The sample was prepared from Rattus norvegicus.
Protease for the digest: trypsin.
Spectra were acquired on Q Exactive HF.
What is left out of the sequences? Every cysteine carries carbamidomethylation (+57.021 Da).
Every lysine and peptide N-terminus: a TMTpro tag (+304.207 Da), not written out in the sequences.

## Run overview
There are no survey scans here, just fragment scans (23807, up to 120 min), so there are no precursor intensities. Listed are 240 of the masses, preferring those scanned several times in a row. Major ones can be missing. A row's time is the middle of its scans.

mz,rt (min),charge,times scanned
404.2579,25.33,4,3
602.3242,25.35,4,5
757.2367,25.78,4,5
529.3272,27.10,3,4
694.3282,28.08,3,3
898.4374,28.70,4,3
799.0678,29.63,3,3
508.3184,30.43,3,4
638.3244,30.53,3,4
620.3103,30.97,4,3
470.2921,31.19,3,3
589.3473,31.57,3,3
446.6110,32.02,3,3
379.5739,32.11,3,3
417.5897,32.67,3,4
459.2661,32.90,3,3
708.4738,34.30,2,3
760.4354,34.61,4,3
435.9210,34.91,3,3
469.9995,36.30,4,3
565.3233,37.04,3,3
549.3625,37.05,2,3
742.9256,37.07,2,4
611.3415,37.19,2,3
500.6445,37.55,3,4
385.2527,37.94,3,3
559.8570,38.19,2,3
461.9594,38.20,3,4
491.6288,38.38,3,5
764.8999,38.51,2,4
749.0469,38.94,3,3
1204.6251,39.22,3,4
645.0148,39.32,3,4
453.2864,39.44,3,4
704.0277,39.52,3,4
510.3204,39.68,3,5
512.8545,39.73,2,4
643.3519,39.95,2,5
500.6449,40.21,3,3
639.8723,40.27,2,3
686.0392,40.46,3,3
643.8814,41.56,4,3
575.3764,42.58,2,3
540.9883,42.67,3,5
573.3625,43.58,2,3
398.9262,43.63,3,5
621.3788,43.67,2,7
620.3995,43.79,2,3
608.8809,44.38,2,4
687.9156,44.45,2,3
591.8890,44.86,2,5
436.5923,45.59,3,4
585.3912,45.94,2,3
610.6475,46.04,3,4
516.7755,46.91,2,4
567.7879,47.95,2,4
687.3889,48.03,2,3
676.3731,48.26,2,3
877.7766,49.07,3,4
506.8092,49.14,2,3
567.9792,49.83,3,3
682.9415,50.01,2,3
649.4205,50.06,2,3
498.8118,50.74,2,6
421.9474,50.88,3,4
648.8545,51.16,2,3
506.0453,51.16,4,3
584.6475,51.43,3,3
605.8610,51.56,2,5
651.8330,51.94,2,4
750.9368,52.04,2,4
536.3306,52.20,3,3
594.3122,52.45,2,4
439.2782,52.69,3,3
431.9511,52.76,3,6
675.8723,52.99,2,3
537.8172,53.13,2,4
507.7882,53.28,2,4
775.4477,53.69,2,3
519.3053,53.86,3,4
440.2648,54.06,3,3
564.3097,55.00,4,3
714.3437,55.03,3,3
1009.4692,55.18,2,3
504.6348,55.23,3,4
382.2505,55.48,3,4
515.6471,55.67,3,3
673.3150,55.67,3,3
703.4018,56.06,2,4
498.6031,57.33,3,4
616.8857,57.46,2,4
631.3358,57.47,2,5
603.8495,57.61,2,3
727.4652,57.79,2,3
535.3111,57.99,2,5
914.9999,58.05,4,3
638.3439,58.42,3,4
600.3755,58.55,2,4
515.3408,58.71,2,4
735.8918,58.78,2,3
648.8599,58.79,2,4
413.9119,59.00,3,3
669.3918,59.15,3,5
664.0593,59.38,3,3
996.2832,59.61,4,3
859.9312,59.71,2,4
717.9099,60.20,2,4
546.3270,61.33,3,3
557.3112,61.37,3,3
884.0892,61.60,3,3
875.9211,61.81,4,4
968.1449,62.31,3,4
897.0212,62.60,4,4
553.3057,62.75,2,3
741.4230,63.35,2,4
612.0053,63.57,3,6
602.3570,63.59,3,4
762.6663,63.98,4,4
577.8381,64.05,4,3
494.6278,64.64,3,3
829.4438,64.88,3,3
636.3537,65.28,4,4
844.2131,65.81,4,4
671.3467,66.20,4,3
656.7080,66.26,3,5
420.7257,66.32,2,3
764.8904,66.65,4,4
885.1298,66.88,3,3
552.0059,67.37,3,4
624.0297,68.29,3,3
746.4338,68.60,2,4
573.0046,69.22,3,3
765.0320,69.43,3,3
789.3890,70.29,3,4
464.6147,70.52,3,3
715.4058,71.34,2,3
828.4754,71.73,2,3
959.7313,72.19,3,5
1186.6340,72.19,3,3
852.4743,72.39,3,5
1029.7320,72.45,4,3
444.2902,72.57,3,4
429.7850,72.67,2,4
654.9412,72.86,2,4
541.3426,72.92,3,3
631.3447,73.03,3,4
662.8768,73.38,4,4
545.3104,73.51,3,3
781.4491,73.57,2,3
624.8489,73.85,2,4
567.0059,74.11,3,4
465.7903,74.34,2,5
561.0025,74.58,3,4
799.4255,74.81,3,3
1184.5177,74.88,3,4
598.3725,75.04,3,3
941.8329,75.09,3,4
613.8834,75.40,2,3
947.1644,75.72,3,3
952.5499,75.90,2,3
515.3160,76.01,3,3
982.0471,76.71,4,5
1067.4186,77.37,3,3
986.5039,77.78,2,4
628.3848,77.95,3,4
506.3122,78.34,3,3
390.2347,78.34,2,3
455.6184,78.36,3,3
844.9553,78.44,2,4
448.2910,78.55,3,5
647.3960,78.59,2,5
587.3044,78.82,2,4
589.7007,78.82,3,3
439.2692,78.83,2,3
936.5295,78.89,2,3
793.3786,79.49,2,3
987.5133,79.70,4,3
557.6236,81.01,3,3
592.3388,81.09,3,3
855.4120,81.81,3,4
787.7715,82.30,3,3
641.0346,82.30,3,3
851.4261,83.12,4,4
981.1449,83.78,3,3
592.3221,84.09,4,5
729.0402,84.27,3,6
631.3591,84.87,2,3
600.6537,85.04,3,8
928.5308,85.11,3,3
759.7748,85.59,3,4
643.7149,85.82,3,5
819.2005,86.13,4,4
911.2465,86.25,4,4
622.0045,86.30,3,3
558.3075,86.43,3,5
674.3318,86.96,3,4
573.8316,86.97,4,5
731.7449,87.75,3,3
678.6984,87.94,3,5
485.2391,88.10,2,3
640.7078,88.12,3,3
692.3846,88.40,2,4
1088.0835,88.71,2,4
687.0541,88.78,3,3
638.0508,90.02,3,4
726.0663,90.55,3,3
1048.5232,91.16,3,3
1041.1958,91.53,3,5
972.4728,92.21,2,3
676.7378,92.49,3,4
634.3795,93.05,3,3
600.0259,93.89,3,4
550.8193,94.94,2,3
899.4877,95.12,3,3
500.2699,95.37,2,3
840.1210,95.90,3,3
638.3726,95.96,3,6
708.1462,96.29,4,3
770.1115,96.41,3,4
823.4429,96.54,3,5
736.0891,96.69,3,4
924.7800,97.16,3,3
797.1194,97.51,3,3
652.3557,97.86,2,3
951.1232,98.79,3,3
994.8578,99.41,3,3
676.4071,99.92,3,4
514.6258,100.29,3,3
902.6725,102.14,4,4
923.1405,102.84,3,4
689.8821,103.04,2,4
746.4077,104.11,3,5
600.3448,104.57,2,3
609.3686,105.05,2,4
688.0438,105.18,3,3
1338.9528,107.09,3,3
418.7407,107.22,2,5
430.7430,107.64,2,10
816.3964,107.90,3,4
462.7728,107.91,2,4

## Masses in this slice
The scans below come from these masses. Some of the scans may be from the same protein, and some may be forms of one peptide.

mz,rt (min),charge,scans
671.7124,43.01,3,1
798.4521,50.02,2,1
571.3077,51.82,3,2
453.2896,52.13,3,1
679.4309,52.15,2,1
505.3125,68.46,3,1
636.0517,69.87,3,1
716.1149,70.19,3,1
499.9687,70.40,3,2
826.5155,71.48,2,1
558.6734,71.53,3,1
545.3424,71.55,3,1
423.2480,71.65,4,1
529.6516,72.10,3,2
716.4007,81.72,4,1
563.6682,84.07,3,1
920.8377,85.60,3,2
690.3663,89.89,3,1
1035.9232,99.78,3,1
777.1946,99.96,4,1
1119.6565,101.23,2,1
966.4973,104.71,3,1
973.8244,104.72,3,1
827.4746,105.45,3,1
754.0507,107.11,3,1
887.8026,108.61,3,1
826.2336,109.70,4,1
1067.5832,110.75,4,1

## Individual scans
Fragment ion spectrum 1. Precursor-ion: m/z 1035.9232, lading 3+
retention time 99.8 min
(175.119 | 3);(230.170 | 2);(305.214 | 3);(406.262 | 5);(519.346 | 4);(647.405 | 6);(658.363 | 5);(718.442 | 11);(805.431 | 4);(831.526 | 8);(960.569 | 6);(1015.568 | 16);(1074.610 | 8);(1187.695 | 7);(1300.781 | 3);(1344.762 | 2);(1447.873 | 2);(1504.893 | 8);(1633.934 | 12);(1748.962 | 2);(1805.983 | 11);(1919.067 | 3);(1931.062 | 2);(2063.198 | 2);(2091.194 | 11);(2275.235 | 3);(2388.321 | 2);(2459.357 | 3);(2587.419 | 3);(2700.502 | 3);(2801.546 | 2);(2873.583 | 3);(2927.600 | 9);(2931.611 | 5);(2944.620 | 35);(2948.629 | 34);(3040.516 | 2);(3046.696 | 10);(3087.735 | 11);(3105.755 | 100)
Rank 1: TIQAIENLLGDEGKPLFGALQNR [very high, 99%]
Source protein: E3 ubiquitin-protein ligase (Ubr1, D5MTG9)
Interpreted peaks:
175.119 y1 +R
658.363 y6
805.431 y7 +F
1015.568 y9 +PL
1447.873 y10 +K
1504.893 y11 +G
1633.934 y12 +E
1748.962 y13 +D
1805.983 y14 +G
1919.067 y15 +L
2275.235 y18 +ENL
2388.321 y19 +I
2459.357 y20 +A
2587.419 y21 +Q
2700.502 y22 +I
406.262 b1 +T
519.346 b2 +I
647.405 b3 +Q
718.442 b4 +A
831.526 b5 +I
960.569 b6 +E
1074.610 b7 +N
1187.695 b8 +L
1300.781 b9 +L
2091.194 b14
2063.198 a14
3105.755 precursor
305.214 whole tag

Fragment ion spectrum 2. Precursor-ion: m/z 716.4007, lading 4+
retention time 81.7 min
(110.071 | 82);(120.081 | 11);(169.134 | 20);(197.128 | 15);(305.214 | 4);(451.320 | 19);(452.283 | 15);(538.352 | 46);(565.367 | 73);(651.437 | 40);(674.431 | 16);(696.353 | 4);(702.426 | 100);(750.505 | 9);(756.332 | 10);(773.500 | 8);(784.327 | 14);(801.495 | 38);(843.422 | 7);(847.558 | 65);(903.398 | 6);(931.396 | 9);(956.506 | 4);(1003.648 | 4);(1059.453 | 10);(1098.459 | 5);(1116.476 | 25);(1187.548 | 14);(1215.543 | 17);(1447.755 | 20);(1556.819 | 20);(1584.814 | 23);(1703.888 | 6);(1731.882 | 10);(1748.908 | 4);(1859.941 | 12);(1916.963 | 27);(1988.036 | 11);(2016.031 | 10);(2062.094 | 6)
Rank 1: FLHVPDTFEGHFQGVPVISK [very high, 99%]
Source protein: Inter-alpha-trypsin inhibitor heavy chain 2 (Itih2, A0A8I5ZVC4)
Interpreted peaks:
451.320 y1 +K
538.352 y2 +S
651.437 y3 +I
750.505 y4 +V
847.558 y5 +P
1003.648 y7 +GV
2062.094 y16
452.283 b1 +F
565.367 b2 +L
702.426 b3 +H
801.495 b4 +V
1447.755 b10
1584.814 b11 +H
1731.882 b12 +F
1859.941 b13 +Q
1916.963 b14 +G
2016.031 b15 +V
674.431 a3
773.500 a4
1556.819 a11
1703.888 a12
1988.036 a15
169.134 internal-VP-CO
197.128 internal-VP
110.071 imm H
120.081 imm F
305.214 whole tag

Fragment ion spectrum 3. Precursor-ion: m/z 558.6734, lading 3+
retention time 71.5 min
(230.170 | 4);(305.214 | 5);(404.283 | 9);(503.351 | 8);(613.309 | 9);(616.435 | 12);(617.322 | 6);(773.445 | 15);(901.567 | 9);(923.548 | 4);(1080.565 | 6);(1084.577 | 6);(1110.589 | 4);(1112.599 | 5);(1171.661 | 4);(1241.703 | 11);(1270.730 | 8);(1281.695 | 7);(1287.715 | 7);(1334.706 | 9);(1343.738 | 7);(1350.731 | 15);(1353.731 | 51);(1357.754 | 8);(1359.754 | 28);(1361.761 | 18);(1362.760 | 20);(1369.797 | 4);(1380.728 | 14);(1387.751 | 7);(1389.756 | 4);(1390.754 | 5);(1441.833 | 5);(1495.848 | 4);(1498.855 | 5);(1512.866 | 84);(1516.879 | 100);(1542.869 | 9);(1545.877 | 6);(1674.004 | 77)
Rank 1: VVLIGDSGVGK with a sodium ion in place of a proton (+21.982 Da) (unlocalised) [low, 40%]; alternatively anything else [low, 60%]
Source protein: Ras-related protein Rab-11A (Rab11a, P62494) (or a close relative), if the peptide is right
Interpreted peaks:
1171.661 y9
1270.730 y10 +V
404.283 b1 +V
503.351 b2 +V
616.435 b3 +L
923.548 b6 +IGD(na)
1674.004 precursor
305.214 whole tag

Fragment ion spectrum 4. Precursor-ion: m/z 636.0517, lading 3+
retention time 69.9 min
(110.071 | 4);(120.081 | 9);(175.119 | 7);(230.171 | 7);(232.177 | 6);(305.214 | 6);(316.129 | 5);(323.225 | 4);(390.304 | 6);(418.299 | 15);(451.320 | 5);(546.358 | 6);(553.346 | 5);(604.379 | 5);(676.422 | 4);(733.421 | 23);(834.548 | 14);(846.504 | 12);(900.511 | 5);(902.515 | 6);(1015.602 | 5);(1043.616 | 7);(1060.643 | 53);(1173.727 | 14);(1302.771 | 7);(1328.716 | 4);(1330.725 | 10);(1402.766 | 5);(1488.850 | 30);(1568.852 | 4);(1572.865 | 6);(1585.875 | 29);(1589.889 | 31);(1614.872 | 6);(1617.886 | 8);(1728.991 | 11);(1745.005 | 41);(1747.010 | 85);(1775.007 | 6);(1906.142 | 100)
Rank 1: IWEIPEGGLKR [very high, 99%]
Source protein: Coronin (Coro2b, F1LMV9)
Interpreted peaks:
175.119 y1 +R
834.548 y5
1060.643 y7 +PE
1173.727 y8 +I
1302.771 y9 +E
1488.850 y10 +W
418.299 b1 +I
604.379 b2 +W
733.421 b3 +E
846.504 b4 +I
1043.616 y7-NH3
390.304 a1
1906.142 precursor
305.214 whole tag

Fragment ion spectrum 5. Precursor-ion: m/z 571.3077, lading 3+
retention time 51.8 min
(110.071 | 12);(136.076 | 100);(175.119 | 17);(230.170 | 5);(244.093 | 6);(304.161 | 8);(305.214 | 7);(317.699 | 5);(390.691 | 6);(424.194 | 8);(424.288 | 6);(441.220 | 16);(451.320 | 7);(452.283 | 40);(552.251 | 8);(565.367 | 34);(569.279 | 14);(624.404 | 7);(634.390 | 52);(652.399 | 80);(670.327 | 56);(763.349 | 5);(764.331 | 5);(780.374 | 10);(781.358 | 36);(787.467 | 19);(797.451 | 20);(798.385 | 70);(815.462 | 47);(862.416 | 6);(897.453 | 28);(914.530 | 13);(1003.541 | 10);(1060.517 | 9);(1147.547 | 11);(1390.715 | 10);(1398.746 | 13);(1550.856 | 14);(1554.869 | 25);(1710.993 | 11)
Rank 1: FLSYVQTQHER [very high, 99%]
Source protein: 2-methoxy-6-polyprenyl-1,4-benzoquinol methylase, mitochondrial (Coq5, Q4G064)
Interpreted peaks:
175.119 y1 +R
304.161 y2 +E
441.220 y3 +H
569.279 y4 +Q
670.327 y5 +T
798.385 y6 +Q
897.453 y7 +V
1060.517 y8 +Y
1147.547 y9 +S
452.283 b1 +F
565.367 b2 +L
652.399 b3 +S
815.462 b4 +Y
914.530 b5 +V
424.194 y3-NH3
552.251 y4-NH3
780.374 y6-H2O
781.358 y6-NH3
390.691 y6-H2O 2+
634.390 b3-H2O
797.451 b4-H2O
424.288 a1
624.404 a3
787.467 a4
110.071 imm H
136.076 imm Y
305.214 whole tag

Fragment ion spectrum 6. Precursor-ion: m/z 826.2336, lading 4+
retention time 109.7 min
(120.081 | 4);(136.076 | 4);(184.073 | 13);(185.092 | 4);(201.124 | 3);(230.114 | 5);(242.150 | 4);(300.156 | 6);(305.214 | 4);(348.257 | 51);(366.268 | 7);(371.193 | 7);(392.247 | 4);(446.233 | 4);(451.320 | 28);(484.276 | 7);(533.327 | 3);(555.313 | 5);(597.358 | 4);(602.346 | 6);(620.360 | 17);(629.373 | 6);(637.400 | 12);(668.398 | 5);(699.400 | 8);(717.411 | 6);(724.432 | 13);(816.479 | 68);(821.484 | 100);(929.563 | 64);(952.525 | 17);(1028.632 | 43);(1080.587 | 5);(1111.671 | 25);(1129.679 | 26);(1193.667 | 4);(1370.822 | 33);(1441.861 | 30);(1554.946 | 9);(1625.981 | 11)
Rank 1: DLSPVIVTQLALAIADLALQMPSWK [very high, 99%]
Source protein: Transportin 3 (Tnpo3, D4AAM0)
Interpreted peaks:
451.320 y1 +K
637.400 y2 +W
724.432 y3 +S
821.484 y4 +P
952.525 y5 +M
1080.587 y6 +Q
1193.667 y7 +L
533.327 b2 +DL
620.360 b3 +S
717.411 b4 +P
816.479 b5 +V
929.563 b6 +I
1028.632 b7 +V
1129.679 b8 +T
1370.822 b10 +QL
1441.861 b11 +A
1554.946 b12 +L
1625.981 b13 +A
602.346 b3-H2O
699.400 b4-H2O
1111.671 b8-H2O
392.247 a1
185.092 internal-SP
201.124 internal-LS
230.114 internal-TQ
242.150 internal-QL
300.156 internal-IAD
371.193 internal-AIAD
305.214 whole tag

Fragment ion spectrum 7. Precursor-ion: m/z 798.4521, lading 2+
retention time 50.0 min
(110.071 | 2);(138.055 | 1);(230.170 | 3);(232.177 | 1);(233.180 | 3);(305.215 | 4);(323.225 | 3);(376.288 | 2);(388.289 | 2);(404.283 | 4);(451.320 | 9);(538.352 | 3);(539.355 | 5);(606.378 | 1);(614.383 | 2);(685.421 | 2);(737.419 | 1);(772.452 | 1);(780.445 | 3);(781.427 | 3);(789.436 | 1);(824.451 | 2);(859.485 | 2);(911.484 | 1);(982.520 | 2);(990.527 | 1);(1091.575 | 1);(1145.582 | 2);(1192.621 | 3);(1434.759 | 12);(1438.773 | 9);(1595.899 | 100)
Rank 1: VTTMSSAYK [very high, 99%]
Source protein: RING-type E3 ubiquitin transferase (Trim36, F1LY63)
Interpreted peaks:
451.320 y1 +K
614.383 y2 +Y
685.421 y3 +A
772.452 y4 +S
859.485 y5 +S
990.527 y6 +M
1091.575 y7 +T
1192.621 y8 +T
404.283 b1 +V
606.378 b3 +TT
737.419 b4 +M
824.451 b5 +S
911.484 b6 +S
982.520 b7 +A
1145.582 b8 +Y
376.288 a1
1595.899 precursor
305.215 whole tag

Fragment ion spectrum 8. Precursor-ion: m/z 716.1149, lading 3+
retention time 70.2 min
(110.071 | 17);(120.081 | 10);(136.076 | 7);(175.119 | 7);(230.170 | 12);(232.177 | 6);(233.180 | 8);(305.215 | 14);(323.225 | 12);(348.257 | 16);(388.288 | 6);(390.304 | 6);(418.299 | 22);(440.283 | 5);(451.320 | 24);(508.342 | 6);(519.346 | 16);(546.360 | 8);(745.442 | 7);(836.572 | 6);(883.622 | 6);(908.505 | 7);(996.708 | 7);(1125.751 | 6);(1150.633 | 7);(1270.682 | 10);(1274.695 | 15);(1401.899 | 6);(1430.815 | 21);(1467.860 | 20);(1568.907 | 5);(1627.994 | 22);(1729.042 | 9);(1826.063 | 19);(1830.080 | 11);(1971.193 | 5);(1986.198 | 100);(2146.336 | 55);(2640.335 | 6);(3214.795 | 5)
Rank 1: LTPEYLELKK [very high, 99%]
Source protein: Erlin-1 (Erlin1, B1WBY7)
Interpreted peaks:
451.320 y1 +K
883.622 y2 +K
996.708 y3 +L
1125.751 y4 +E
1401.899 y6 +YL
1627.994 y8 +PE
1729.042 y9 +T
418.299 b1 +L
519.346 b2 +T
745.442 b4 +PE
908.505 b5 +Y
1150.633 b7 +LE
390.304 a1
2146.336 precursor
136.076 imm Y
305.215 whole tag

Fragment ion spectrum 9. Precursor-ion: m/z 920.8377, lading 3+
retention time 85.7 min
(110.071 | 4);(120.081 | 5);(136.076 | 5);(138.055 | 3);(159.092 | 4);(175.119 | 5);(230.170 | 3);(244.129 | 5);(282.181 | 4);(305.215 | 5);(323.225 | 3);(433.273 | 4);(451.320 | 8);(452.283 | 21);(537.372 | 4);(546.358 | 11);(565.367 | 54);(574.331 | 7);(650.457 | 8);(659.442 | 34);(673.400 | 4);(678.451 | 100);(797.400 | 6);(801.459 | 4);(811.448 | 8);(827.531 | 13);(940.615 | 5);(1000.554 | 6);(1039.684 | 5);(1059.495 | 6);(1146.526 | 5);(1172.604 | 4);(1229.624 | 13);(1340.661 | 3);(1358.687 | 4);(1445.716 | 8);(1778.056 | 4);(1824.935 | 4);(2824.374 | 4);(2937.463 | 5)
Rank 1: QLIPALVNYSQGGDAQQVSQAIR [very high, 99%]
Source protein: Vacuolar protein sorting-associated protein 18 homolog (Vps18, F7F0E9)
Interpreted peaks:
175.119 y1 +R
574.331 y5
673.400 y6 +V
801.459 y7 +Q
1000.554 y9 +AQ
1172.604 y11 +GD
1229.624 y12 +G
433.273 b1 +Q
546.358 b2 +L
659.442 b3 +I
827.531 b5 +PA
940.615 b6 +L
1039.684 b7 +V
1340.661 y13-NH3
282.181 internal-IPA
136.076 imm Y
305.215 whole tag

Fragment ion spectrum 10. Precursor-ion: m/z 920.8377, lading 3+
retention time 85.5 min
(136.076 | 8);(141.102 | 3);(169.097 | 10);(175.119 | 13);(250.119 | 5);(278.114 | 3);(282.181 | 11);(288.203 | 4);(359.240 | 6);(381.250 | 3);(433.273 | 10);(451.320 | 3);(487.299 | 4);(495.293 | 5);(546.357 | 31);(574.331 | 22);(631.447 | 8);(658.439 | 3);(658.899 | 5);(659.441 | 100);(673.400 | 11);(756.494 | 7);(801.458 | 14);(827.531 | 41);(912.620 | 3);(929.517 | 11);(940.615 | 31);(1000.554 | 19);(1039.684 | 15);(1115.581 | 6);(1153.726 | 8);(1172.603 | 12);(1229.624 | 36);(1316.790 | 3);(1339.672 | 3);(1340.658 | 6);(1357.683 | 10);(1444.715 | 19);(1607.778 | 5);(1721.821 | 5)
The same precursor as scan 9 and at about the same time. The peaks in common include scan 9's b7, y1, y5, y6, y7, y9, y11 and y12.
Rank 1: QLIPALVNYSQGGDAQQVSQAIR [very high, 99%]
Source protein: Vacuolar protein sorting-associated protein 18 homolog (Vps18, F7F0E9)
Interpreted peaks:
175.119 y1 +R
288.203 y2 +I
359.240 y3 +A
487.299 y4 +Q
574.331 y5 +S
673.400 y6 +V
801.458 y7 +Q
929.517 y8 +Q
1000.554 y9 +A
1115.581 y10 +D
1172.603 y11 +G
1229.624 y12 +G
1357.683 y13 +Q
1444.715 y14 +S
1607.778 y15 +Y
1721.821 y16 +N
433.273 b1 +Q
546.357 b2 +L
659.441 b3 +I
756.494 b4 +P
827.531 b5 +A
940.615 b6 +L
1039.684 b7 +V
1153.726 b8 +N
1316.790 b9 +Y
1339.672 y13-H2O
1340.658 y13-NH3
631.447 a3
912.620 a6
141.102 internal-PA-CO
169.097 internal-PA
250.119 internal-NY-CO
278.114 internal-NY
282.181 internal-IPA
381.250 internal-PALV
495.293 internal-PALVN
136.076 imm Y

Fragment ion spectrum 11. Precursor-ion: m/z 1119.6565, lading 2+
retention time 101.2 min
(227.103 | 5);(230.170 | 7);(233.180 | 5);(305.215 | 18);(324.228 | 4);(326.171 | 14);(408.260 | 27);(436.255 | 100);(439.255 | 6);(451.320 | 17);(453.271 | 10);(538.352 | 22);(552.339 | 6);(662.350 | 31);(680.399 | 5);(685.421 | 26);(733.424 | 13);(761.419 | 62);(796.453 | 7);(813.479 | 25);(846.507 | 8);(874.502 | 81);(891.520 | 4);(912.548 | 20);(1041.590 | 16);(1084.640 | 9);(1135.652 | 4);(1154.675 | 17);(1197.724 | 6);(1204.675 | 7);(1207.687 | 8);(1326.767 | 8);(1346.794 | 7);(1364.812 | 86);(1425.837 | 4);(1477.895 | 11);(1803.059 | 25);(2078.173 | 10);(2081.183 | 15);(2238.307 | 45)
Rank 1: MPEVIPILEVQFSK [very high, 99%]
Source protein: Synaptosomal-associated protein 47 (Snap47, Q6P6S0)
Interpreted peaks:
451.320 y1 +K
538.352 y2 +S
685.421 y3 +F
813.479 y4 +Q
912.548 y5 +V
1041.590 y6 +E
1154.675 y7 +L
1364.812 y9 +PI
1477.895 y10 +I
1803.059 y13 +PEV
436.255 b1 +M
662.350 b3 +PE
761.419 b4 +V
874.502 b5 +I
1084.640 b7 +PI
1197.724 b8 +L
1326.767 b9 +E
1425.837 b10 +V
796.453 y4-NH3
1346.794 y9-H2O
408.260 a1
733.424 a4
846.507 a5
2238.307 precursor
227.103 internal-PE
324.228 internal-IPI
326.171 internal-PEV
439.255 internal-PEVI
453.271 internal-PILE
552.339 internal-PILEV
680.399 internal-PILEVQ
305.215 whole tag

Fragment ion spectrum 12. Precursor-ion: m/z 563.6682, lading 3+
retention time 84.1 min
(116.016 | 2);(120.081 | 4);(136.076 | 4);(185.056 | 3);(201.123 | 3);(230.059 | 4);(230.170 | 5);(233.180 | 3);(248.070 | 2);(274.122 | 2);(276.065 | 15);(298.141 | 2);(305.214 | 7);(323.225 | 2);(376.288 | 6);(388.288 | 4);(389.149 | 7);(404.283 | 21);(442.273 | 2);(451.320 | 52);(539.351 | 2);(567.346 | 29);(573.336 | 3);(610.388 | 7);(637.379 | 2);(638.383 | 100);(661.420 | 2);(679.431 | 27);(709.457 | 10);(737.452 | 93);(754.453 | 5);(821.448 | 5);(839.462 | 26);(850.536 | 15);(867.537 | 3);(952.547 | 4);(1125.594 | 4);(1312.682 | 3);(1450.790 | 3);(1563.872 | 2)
Rank 1: VYAVICDLK [very high, 99%]
Source protein: E3 ubiquitin-protein ligase (Ubr1, D5MTG9)
Interpreted peaks:
451.320 y1 +K
679.431 y3 +DL
839.462 y4 +C
952.547 y5 +I
404.283 b1 +V
567.346 b2 +Y
638.383 b3 +A
737.452 b4 +V
850.536 b5 +I
1125.594 b7 +CD
661.420 y3-H2O
821.448 y4-H2O
376.288 a1
539.351 a2
610.388 a3
709.457 a4
248.070 internal-CD-CO
274.122 internal-IC
276.065 internal-CD
389.149 internal-ICD
136.076 imm Y
305.214 whole tag

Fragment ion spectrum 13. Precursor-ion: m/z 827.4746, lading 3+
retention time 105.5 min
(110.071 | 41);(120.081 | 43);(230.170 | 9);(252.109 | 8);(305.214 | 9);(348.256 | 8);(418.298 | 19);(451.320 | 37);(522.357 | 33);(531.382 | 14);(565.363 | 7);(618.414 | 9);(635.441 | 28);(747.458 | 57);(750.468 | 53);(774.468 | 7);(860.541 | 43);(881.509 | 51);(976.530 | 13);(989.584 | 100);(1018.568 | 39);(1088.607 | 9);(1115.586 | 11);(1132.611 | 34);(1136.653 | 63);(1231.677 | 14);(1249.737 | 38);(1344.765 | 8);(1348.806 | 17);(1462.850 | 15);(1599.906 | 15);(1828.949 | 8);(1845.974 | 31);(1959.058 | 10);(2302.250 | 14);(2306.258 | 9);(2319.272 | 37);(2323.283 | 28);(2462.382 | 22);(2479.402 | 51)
Rank 1: LLSEIEFLVNHMDLAK [very high, 99%]
Source protein: Exocyst complex component 1 (Exoc1, A0A8I5ZLJ5)
Interpreted peaks:
451.320 y1 +K
522.357 y2 +A
635.441 y3 +L
750.468 y4 +D
881.509 y5 +M
1018.568 y6 +H
1132.611 y7 +N
1231.677 y8 +V
1344.765 y9 +L
418.298 b1 +L
531.382 b2 +L
618.414 b3 +S
747.458 b4 +E
860.541 b5 +I
989.584 b6 +E
1136.653 b7 +F
1249.737 b8 +L
1348.806 b9 +V
1462.850 b10 +N
1599.906 b11 +H
1845.974 b13 +MD
1959.058 b14 +L
1115.586 y7-NH3
1828.949 b13-NH3
252.109 internal-NH
110.071 imm H
120.081 imm F
305.214 whole tag

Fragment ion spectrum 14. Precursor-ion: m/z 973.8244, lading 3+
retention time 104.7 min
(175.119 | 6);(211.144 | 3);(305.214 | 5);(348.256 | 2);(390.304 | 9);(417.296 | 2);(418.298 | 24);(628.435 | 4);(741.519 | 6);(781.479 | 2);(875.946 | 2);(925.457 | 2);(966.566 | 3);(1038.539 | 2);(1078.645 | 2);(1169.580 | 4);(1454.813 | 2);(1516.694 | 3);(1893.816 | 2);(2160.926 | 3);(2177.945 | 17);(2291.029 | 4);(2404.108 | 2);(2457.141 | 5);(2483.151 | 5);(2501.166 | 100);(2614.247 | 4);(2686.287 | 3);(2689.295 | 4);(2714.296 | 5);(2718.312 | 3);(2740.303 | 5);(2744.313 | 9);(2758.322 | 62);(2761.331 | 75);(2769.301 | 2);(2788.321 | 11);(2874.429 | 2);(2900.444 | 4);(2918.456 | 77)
Rank 1: IPLIPSTPEEMSEMLQLCSYVR with a sodium ion in place of a proton (+21.982 Da) (unlocalised) [low, 40%]; alternatively anything else [low, 60%]
Source protein: Monoacylglycerol lipase ABHD6 (Abhd6, Q5XI64), if the peptide is right
Interpreted peaks:
175.119 y1 +R
925.457 y7
1038.539 y8 +L
1169.580 y9 +M
1516.694 y12 +MSE
1893.816 y15 +PE(na)E
418.298 b1 +I
628.435 b3 +PL
741.519 b4 +I
2160.926 y18-H2O
390.304 a1
305.214 whole tag

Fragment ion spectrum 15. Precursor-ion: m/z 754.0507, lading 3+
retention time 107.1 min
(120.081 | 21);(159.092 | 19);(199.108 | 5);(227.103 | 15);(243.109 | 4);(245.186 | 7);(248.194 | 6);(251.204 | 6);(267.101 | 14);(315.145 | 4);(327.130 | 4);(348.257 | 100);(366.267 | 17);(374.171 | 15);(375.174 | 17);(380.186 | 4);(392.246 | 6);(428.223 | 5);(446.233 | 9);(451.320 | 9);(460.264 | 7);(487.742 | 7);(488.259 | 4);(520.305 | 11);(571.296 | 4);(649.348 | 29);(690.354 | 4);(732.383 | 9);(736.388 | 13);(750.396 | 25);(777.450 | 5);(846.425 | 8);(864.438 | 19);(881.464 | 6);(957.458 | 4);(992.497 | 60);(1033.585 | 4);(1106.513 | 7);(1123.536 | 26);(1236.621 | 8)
Rank 1: SQETNQMLFGFNWQLL [very high, 99%]
Source protein: E3 ubiquitin-protein ligase (Ubr1, D5MTG9)
Interpreted peaks:
245.186 y2 +LL
392.246 b1 +S
520.305 b2 +Q
649.348 b3 +E
750.396 b4 +T
864.438 b5 +N
992.497 b6 +Q
1123.536 b7 +M
1236.621 b8 +L
732.383 b4-H2O
846.425 b5-H2O
1106.513 b7-NH3
243.109 internal-NQ
315.145 internal-WQ
120.081 imm F
159.092 imm W

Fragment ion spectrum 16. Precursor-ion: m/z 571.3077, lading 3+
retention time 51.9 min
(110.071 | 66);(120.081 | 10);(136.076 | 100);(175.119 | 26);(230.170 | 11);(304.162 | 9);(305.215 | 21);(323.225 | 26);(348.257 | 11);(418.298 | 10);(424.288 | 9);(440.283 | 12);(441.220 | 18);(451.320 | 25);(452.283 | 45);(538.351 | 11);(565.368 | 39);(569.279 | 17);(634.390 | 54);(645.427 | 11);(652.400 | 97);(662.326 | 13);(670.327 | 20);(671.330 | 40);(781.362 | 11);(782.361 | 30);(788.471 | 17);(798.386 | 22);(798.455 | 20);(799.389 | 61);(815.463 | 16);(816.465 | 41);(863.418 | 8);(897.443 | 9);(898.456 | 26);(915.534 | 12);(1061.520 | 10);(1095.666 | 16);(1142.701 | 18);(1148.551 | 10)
The same precursor as scan 5 and at about the same time. Shared peaks include that scan's b3, b4, y1, y2, y3, y4, y5 and y6.
Rank 1: FLSYVQTQHER [very high, 99%]
Source protein: 2-methoxy-6-polyprenyl-1,4-benzoquinol methylase, mitochondrial (Coq5, Q4G064)
Interpreted peaks:
175.119 y1 +R
304.162 y2 +E
441.220 y3 +H
569.279 y4 +Q
670.327 y5 +T
798.386 y6 +Q
452.283 b1 +F
565.368 b2 +L
652.400 b3 +S
815.463 b4 +Y
781.362 y6-NH3
634.390 b3-H2O
424.288 a1
110.071 imm H
120.081 imm F
136.076 imm Y
305.215 whole tag

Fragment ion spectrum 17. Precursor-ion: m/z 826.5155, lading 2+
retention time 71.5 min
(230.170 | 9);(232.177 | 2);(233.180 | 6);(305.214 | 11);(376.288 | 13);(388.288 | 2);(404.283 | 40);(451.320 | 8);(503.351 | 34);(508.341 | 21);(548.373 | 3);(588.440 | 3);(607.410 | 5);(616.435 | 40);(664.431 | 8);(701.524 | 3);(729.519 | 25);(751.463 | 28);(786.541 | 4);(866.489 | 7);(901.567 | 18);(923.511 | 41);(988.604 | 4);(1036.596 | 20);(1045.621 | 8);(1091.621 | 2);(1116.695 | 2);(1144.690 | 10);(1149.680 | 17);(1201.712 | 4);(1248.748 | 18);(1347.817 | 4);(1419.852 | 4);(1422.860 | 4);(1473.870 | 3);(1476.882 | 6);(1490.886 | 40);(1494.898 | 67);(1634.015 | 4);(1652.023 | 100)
Rank 1: VVLIGDSGVGK [very high, 99%]
Source protein: Ras-related protein Rab-11A (Rab11a, P62494) (or a close relative)
Interpreted peaks:
451.320 y1 +K
508.341 y2 +G
607.410 y3 +V
664.431 y4 +G
751.463 y5 +S
866.489 y6 +D
923.511 y7 +G
1036.596 y8 +I
1149.680 y9 +L
1248.748 y10 +V
404.283 b1 +V
503.351 b2 +V
616.435 b3 +L
729.519 b4 +I
786.541 b5 +G
901.567 b6 +D
988.604 b7 +S
1045.621 b8 +G
1144.690 b9 +V
1201.712 b10 +G
376.288 a1
588.440 a3
701.524 a4
1116.695 a9
1652.023 precursor
305.214 whole tag

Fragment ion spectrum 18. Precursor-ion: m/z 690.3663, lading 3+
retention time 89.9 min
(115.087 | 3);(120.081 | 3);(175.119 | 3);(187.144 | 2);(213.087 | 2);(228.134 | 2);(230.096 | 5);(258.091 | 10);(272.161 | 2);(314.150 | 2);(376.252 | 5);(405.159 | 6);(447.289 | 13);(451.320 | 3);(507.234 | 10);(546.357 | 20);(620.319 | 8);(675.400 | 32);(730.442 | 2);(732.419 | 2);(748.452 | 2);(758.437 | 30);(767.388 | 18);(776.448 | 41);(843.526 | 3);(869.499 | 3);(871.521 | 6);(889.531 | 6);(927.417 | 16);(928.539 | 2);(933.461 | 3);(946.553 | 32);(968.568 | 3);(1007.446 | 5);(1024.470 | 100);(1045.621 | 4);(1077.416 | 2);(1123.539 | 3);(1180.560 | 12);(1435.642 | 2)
Rank 1: AAVETLGVPCFLGGMSR [very high, 99%]
Source protein: 2-hydroxyacyl-CoA lyase 2 (Ilvbl, A6K931)
Interpreted peaks:
175.119 y1 +R
507.234 y5
620.319 y6 +L
767.388 y7 +F
927.417 y8 +C
1024.470 y9 +P
1123.539 y10 +V
1180.560 y11 +G
376.252 b1 +A
447.289 b2 +A
546.357 b3 +V
675.400 b4 +E
776.448 b5 +T
889.531 b6 +L
946.553 b7 +G
1045.621 b8 +V
1007.446 y9-NH3
758.437 b5-H2O
871.521 b6-H2O
928.539 b7-H2O
748.452 a5
228.134 internal-LGG
230.096 internal-PC-CO
258.091 internal-PC
272.161 internal-TLG
405.159 internal-PCF
120.081 imm F

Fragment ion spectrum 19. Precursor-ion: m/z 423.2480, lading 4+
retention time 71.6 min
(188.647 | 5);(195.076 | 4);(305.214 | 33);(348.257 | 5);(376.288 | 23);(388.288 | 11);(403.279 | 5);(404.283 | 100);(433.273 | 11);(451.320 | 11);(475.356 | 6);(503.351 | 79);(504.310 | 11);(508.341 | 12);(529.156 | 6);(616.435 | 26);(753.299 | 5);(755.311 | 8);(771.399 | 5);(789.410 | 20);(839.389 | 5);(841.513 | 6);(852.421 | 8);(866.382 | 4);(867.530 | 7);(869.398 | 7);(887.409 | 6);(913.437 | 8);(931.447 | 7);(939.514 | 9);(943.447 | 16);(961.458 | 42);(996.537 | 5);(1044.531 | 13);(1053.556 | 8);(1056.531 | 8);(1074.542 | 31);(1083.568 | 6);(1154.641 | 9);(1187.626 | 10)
Against scan 17, the neutral mass is about 37.95 Da heavier. Recurring here: that scan's b1, b2, b3, y1 and y2. Moved by the same mass: scan 17's b6 to 939.514, b8 to 1083.568, y7 to 961.458, y8 to 1074.542, y9 to 1187.626.
Rank 1: VVLIGDSGVGK + a calcium ion in place of two protons (+37.947 Da) (site open) [high, 90%]
Source protein: Ras-related protein Rab-11A (Rab11a, P62494) (or a close relative)
Interpreted peaks:
451.320 y1 +K
508.341 y2 +G
961.458 y7
1074.542 y8 +I
1187.626 y9 +L
404.283 b1 +V
503.351 b2 +V
616.435 b3 +L
939.514 b6 +IGD(ca)
1083.568 b8 +SG
887.409 y6-NH3
943.447 y7-H2O
1056.531 y8-H2O
376.288 a1
475.356 a2
305.214 whole tag

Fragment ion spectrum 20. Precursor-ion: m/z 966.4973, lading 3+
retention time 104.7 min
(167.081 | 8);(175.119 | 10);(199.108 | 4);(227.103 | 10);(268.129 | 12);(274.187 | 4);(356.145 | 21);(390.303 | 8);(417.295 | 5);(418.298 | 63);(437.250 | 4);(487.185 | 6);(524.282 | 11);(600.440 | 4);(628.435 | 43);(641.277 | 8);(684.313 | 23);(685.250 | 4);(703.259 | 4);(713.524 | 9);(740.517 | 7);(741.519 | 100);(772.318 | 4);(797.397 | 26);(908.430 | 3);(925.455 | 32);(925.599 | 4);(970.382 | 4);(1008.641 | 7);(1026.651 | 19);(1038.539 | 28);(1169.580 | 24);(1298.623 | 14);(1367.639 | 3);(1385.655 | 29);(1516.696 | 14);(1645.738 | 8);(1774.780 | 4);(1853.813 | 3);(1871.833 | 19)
Rank 1: IPLIPSTPEEMSEMLQLCSYVR [very high, 99%]
Source protein: Monoacylglycerol lipase ABHD6 (Abhd6, Q5XI64)
Interpreted peaks:
175.119 y1 +R
274.187 y2 +V
437.250 y3 +Y
524.282 y4 +S
684.313 y5 +C
797.397 y6 +L
925.455 y7 +Q
1038.539 y8 +L
1169.580 y9 +M
1298.623 y10 +E
1385.655 y11 +S
1516.696 y12 +M
1645.738 y13 +E
1774.780 y14 +E
1871.833 y15 +P
418.298 b1 +I
628.435 b3 +PL
741.519 b4 +I
925.599 b6 +PS
1026.651 b7 +T
908.430 y7-NH3
1367.639 y11-H2O
1853.813 y15-H2O
1008.641 b7-H2O
390.303 a1
600.440 a3
713.524 a4
199.108 internal-TP
227.103 internal-PE
356.145 internal-PEE
487.185 internal-PEEM
641.277 internal-PSTPEE
703.259 internal-PEEMSE

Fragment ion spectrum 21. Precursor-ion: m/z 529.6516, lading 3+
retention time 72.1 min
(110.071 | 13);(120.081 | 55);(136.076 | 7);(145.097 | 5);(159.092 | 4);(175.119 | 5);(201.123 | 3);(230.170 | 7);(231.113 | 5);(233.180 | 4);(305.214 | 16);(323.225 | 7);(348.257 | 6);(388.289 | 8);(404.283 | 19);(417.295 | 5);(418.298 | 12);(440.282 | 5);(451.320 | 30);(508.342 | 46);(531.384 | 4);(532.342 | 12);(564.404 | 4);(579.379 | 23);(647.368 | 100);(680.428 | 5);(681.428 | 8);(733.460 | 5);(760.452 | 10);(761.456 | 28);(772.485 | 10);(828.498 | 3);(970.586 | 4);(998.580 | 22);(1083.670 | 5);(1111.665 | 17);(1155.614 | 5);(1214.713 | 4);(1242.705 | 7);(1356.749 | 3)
Rank 1: VQDIFTAGK [very high, 99%]
Source protein: Large neutral amino acids transporter small subunit 2 (Slc7a8, Q9WVR6)
Interpreted peaks:
451.320 y1 +K
508.342 y2 +G
579.379 y3 +A
680.428 y4 +T
404.283 b1 +V
532.342 b2 +Q
647.368 b3 +D
760.452 b4 +I
120.081 imm F
305.214 whole tag

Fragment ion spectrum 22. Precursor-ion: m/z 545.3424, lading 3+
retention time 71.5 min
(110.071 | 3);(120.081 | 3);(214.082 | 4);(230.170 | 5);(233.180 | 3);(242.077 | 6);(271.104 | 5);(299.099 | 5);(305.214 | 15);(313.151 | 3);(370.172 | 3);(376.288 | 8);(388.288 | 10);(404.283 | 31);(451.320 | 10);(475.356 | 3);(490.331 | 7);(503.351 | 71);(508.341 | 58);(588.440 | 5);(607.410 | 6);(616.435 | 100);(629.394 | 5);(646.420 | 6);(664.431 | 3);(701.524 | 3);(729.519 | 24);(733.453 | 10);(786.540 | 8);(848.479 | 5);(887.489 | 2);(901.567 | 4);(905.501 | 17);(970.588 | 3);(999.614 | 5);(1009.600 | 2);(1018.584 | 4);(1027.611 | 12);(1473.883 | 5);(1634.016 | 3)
Against scan 17, this peptide measures about 18.01 Da lighter. Shared peaks include that scan's b3, b4, b5, b6, y1, y2, y3 and y4. Moved by the same mass: that scan's b7 to 970.588, b8 to 1027.611, y5 to 733.453, y6 to 848.479, y7 to 905.501.
Rank 1: VVLIGDS(-h2o)GVGK [high, 85%]; alternatively anything else [very low, 15%]
Source protein: Ras-related protein Rab-11A (Rab11a, P62494) (or a close relative)
Interpreted peaks:
451.320 y1 +K
508.341 y2 +G
607.410 y3 +V
664.431 y4 +G
733.453 y5 +S(-h2o)
848.479 y6 +D
905.501 y7 +G
1018.584 y8 +I
404.283 b1 +V
503.351 b2 +V
616.435 b3 +L
729.519 b4 +I
786.540 b5 +G
901.567 b6 +D
970.588 b7 +S(-h2o)
1027.611 b8 +G
490.331 y2-H2O
646.420 y4-H2O
887.489 y7-H2O
1009.600 b8-H2O
376.288 a1
475.356 a2
588.440 a3
701.524 a4
999.614 a8
1634.016 precursor
242.077 internal-GDS(-h2o)
299.099 internal-GDS(-h2o)G
305.214 whole tag

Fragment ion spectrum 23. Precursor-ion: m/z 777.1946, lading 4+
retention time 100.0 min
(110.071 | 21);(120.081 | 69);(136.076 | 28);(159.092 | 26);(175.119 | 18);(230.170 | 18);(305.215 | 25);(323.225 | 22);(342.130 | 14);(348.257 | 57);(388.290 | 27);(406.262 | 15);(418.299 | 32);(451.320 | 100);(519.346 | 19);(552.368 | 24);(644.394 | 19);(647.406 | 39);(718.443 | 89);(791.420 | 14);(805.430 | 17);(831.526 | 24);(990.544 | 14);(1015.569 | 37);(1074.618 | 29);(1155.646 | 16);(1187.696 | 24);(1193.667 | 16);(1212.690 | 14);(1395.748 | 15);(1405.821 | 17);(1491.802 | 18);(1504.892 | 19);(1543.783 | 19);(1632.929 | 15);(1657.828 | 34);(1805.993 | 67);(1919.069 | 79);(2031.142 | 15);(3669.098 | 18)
Same neutral mass as scan 1, at another charge and at about the same time. The peaks in common include that scan's b7, b8, y1, y7, y9, y11, y14 and y15.
Rank 1: TIQAIENLLGDEGKPLFGALQNR [very high, 99%]
Source protein: E3 ubiquitin-protein ligase (Ubr1, D5MTG9)
Interpreted peaks:
175.119 y1 +R
805.430 y7
1015.569 y9 +PL
1504.892 y11 +GK
1805.993 y14 +GDE
1919.069 y15 +L
406.262 b1 +T
519.346 b2 +I
647.406 b3 +Q
718.443 b4 +A
831.526 b5 +I
1074.618 b7 +EN
1187.696 b8 +L
120.081 imm F
305.215 whole tag

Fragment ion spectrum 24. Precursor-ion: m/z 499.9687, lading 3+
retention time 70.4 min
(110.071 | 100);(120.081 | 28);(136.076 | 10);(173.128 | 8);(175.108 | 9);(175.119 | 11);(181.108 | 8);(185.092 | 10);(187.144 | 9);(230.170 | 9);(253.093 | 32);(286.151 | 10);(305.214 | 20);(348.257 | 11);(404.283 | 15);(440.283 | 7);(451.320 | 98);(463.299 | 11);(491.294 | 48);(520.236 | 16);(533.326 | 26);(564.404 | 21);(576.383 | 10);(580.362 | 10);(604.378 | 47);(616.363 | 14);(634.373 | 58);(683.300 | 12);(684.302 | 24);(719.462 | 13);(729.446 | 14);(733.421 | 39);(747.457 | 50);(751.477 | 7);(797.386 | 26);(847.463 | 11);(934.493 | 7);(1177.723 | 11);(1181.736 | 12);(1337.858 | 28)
Rank 1: WLENSLK [very high, 99%]
Source protein: Transportin 3 (Tnpo3, D4AAM0)
Interpreted peaks:
451.320 y1 +K
564.404 y2 +L
491.294 b1 +W
604.378 b2 +L
733.421 b3 +E
847.463 b4 +N
934.493 b5 +S
463.299 a1
576.383 a2
305.214 whole tag

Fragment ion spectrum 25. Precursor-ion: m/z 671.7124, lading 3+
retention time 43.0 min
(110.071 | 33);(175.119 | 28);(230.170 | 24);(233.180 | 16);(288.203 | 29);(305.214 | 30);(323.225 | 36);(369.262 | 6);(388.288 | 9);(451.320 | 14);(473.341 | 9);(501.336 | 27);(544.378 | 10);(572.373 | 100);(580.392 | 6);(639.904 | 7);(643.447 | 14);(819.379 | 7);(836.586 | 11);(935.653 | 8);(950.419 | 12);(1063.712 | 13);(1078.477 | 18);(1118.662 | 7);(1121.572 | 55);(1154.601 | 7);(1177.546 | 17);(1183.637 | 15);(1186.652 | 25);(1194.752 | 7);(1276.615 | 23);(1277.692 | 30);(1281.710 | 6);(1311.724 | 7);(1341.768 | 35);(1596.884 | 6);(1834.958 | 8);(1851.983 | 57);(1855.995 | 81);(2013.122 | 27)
Rank 1: KVVQMQCNLER [very high, 99%]
Source protein: Nuclear receptor binding protein 2 (Nrbp2, D3ZA69)
Interpreted peaks:
175.119 y1 +R
819.379 y6
950.419 y7 +M
1078.477 y8 +Q
1177.546 y9 +V
1276.615 y10 +V
369.262 b1 2+ +K
836.586 b2 +V
935.653 b3 +V
1063.712 b4 +Q
1194.752 b5 +M
1596.884 b8 +QCN
2013.122 precursor
305.214 whole tag

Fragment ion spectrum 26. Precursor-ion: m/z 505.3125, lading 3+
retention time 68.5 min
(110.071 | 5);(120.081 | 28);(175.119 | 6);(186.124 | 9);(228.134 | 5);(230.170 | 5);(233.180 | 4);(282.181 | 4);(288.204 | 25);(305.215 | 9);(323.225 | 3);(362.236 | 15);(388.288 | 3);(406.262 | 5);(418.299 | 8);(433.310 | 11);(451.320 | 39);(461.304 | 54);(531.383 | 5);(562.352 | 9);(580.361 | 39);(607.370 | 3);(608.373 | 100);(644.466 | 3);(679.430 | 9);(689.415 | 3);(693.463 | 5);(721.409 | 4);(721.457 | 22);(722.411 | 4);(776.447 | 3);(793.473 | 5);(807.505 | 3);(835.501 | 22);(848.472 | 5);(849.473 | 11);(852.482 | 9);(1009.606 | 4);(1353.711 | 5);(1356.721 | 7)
Rank 1: GVFINVEK [very high, 99%]
Source protein: Exocyst complex component 1 (Exoc1, A0A8I5ZLJ5)
Interpreted peaks:
451.320 y1 +K
580.361 y2 +E
679.430 y3 +V
793.473 y4 +N
362.236 b1 +G
461.304 b2 +V
608.373 b3 +F
721.457 b4 +I
835.501 b5 +N
562.352 y2-H2O
776.447 y4-NH3
433.310 a2
693.463 a4
807.505 a5
228.134 internal-IN
120.081 imm F
305.215 whole tag

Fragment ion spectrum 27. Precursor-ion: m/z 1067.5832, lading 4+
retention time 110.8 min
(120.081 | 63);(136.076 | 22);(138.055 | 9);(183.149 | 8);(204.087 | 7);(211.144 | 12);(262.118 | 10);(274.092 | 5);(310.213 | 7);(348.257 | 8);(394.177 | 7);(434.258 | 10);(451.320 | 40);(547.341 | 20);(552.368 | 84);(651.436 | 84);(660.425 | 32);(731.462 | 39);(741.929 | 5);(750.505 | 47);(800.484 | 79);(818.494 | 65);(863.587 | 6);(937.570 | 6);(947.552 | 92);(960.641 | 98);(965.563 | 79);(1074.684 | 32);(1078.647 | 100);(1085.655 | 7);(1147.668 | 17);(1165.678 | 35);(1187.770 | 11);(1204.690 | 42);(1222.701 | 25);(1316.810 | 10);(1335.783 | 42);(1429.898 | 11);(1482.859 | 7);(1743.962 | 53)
Rank 1: EILASFISGLFNFYEDLYFTYLEINPLVVTK [very high, 99%]
Source protein: ATP-citrate synthase (Acly, P16638)
Interpreted peaks:
451.320 y1 +K
552.368 y2 +T
651.436 y3 +V
750.505 y4 +V
863.587 y5 +L
960.641 y6 +P
1074.684 y7 +N
1187.770 y8 +I
1316.810 y9 +E
1429.898 y10 +L
434.258 b1 +E
547.341 b2 +I
660.425 b3 +L
731.462 b4 +A
818.494 b5 +S
965.563 b6 +F
1078.647 b7 +I
1165.678 b8 +S
1222.701 b9 +G
1335.783 b10 +L
1482.859 b11 +F
1743.962 b13 +NF
800.484 b5-H2O
947.552 b6-H2O
1147.668 b8-H2O
1204.690 b9-H2O
937.570 a6
183.149 internal-PL-CO
211.144 internal-PL
262.118 internal-FN
310.213 internal-PLV
120.081 imm F
136.076 imm Y

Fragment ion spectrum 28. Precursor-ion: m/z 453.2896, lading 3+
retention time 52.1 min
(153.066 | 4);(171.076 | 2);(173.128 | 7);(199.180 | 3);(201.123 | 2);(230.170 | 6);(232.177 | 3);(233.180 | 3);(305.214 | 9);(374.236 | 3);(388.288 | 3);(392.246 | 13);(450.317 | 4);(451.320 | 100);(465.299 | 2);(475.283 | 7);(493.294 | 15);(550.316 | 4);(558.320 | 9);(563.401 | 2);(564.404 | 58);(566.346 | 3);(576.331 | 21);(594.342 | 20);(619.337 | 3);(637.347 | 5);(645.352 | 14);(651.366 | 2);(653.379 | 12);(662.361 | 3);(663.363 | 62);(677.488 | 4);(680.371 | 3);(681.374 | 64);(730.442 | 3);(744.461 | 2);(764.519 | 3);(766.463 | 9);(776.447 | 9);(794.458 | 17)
Rank 1: STTSLLK [very high, 99%]
Source protein: Acyl-CoA thioesterase 9 (Acot9, F7ETS0)
Interpreted peaks:
451.320 y1 +K
564.404 y2 +L
677.488 y3 +L
764.519 y4 +S
392.246 b1 +S
493.294 b2 +T
594.342 b3 +T
681.374 b4 +S
794.458 b5 +L
475.283 b2-H2O
576.331 b3-H2O
663.363 b4-H2O
776.447 b5-H2O
465.299 a2
566.346 a3
653.379 a4
766.463 a5
173.128 internal-SL-CO
201.123 internal-SL
305.214 whole tag

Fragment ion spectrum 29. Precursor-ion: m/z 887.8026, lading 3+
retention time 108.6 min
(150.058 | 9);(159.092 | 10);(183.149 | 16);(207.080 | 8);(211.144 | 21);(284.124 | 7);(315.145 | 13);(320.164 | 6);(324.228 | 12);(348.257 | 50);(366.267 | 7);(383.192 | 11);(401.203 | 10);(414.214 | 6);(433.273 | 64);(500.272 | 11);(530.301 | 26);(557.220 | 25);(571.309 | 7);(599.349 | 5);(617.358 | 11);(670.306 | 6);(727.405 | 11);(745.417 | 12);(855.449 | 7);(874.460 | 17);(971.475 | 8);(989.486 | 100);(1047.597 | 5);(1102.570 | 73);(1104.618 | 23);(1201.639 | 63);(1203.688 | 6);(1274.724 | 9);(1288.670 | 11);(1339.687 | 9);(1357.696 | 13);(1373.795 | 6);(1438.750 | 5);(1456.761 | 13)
Rank 1: QPSQEDLVSSVMVWQIPLLGM [very high, 99%]
Source protein: Rho guanine nucleotide exchange factor 10 (Arhgef10, A6IWD5)
Interpreted peaks:
150.058 y1 +M
207.080 y2 +G
320.164 y3 +L
530.301 y5 +PL
433.273 b1 +Q
617.358 b3 +PS
745.417 b4 +Q
874.460 b5 +E
989.486 b6 +D
1102.570 b7 +L
1201.639 b8 +V
1288.670 b9 +S
599.349 b3-H2O
727.405 b4-H2O
971.475 b6-H2O
1357.696 b10-H2O
1456.761 b11-H2O
183.149 internal-IP-CO
211.144 internal-IP
315.145 internal-WQ
324.228 internal-IPL
414.214 internal-VWQ
557.220 internal-PSQED
670.306 internal-PSQEDL
159.092 imm W

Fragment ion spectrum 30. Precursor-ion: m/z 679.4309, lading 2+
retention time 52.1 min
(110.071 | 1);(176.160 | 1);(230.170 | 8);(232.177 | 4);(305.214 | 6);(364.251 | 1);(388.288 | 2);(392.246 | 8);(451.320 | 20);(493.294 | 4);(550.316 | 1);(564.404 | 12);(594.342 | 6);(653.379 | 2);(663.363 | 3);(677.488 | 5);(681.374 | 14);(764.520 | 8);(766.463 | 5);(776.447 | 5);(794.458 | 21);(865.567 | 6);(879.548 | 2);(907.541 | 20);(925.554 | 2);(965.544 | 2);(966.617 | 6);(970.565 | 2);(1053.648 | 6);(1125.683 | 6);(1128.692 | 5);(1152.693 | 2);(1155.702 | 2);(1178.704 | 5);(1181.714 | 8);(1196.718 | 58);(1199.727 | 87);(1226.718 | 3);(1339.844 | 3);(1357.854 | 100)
Same neutral mass as scan 28, in a different charge state and at about the same time. Recurring here: that scan's b2, b3, b4, b5, y1, y2, y3 and y4.
Rank 1: STTSLLK [very high, 99%]
Source protein: Acyl-CoA thioesterase 9 (Acot9, F7ETS0)
Interpreted peaks:
451.320 y1 +K
564.404 y2 +L
677.488 y3 +L
764.520 y4 +S
865.567 y5 +T
966.617 y6 +T
392.246 b1 +S
493.294 b2 +T
594.342 b3 +T
681.374 b4 +S
794.458 b5 +L
907.541 b6 +L
663.363 b4-H2O
776.447 b5-H2O
364.251 a1
653.379 a4
766.463 a5
879.548 a6
1357.854 precursor
305.214 whole tag

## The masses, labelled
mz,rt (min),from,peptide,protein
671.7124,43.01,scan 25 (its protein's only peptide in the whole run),KVVQMQCNLER,Nrbp2 (rests on one peptide)
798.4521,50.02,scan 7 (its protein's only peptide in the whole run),VTTMSSAYK,Trim36 (rests on one peptide)
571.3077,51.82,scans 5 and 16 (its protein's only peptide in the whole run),FLSYVQTQHER,Coq5 (rests on one peptide)
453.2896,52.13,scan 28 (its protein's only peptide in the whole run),STTSLLK,Acot9 (rests on one peptide)
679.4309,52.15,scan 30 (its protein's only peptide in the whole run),STTSLLK,Acot9 (rests on one peptide)
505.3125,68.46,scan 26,GVFINVEK,Exoc1
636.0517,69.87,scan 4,IWEIPEGGLKR,Coro2b
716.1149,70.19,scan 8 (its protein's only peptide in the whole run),LTPEYLELKK,Erlin1 (rests on one peptide)
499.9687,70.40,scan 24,WLENSLK,Tnpo3
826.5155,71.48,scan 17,VVLIGDSGVGK,Rab11a (or a close relative)
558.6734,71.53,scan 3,"VVLIGDSGVGK plus a sodium ion in place of a proton (+21.982 Da), site not determined (only a guess)","Rab11a (or a close relative), if the peptide is right"
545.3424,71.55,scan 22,VVLIGDS(-h2o)GVGK,Rab11a (or a close relative)
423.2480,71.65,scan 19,VVLIGDSGVGK + a calcium ion in place of two protons (+37.947 Da) (site open),Rab11a (or a close relative)
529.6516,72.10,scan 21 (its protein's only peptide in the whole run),VQDIFTAGK,Slc7a8 (rests on one peptide)
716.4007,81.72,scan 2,FLHVPDTFEGHFQGVPVISK,Itih2
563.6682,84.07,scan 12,VYAVICDLK,Ubr1
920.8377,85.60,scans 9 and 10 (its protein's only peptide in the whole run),QLIPALVNYSQGGDAQQVSQAIR,Vps18 (rests on one peptide)
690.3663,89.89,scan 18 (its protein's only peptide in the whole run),AAVETLGVPCFLGGMSR,Ilvbl (rests on one peptide)
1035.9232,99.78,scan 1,TIQAIENLLGDEGKPLFGALQNR,Ubr1
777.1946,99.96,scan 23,TIQAIENLLGDEGKPLFGALQNR,Ubr1
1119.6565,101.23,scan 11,MPEVIPILEVQFSK,Snap47
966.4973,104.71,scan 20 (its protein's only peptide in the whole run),IPLIPSTPEEMSEMLQLCSYVR,Abhd6 (rests on one peptide)
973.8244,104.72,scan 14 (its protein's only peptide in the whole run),IPLIPSTPEEMSEMLQLCSYVR with a sodium ion in place of a proton (+21.982 Da); the site is not settled (only a guess),"Abhd6, if the peptide is right (rests on one peptide)"
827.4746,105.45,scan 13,LLSEIEFLVNHMDLAK,Exoc1
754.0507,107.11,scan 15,SQETNQMLFGFNWQLL,Ubr1
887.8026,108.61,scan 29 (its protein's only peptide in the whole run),QPSQEDLVSSVMVWQIPLLGM,Arhgef10 (rests on one peptide)
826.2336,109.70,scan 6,DLSPVIVTQLALAIADLALQMPSWK,Tnpo3
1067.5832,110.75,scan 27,EILASFISGLFNFYEDLYFTYLEINPLVVTK,Acly

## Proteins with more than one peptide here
- Scans 1, 12, 15 and 23: 3 peptides of E3 ubiquitin-protein ligase (Ubr1, D5MTG9). These scans cover residues 472-480, 1332-1354 and 1742-1757 of its 1757 residues.
- Scans 6 and 24: 2 peptides of Transportin 3 (Tnpo3, D4AAM0). These scans cover residues 99-123 and 871-877 of its 923 residues.
- Scans 13 and 26: 2 peptides of Exocyst complex component 1 (Exoc1, A0A8I5ZLJ5). These scans cover residues 276-291 and 733-740 of its 919 residues.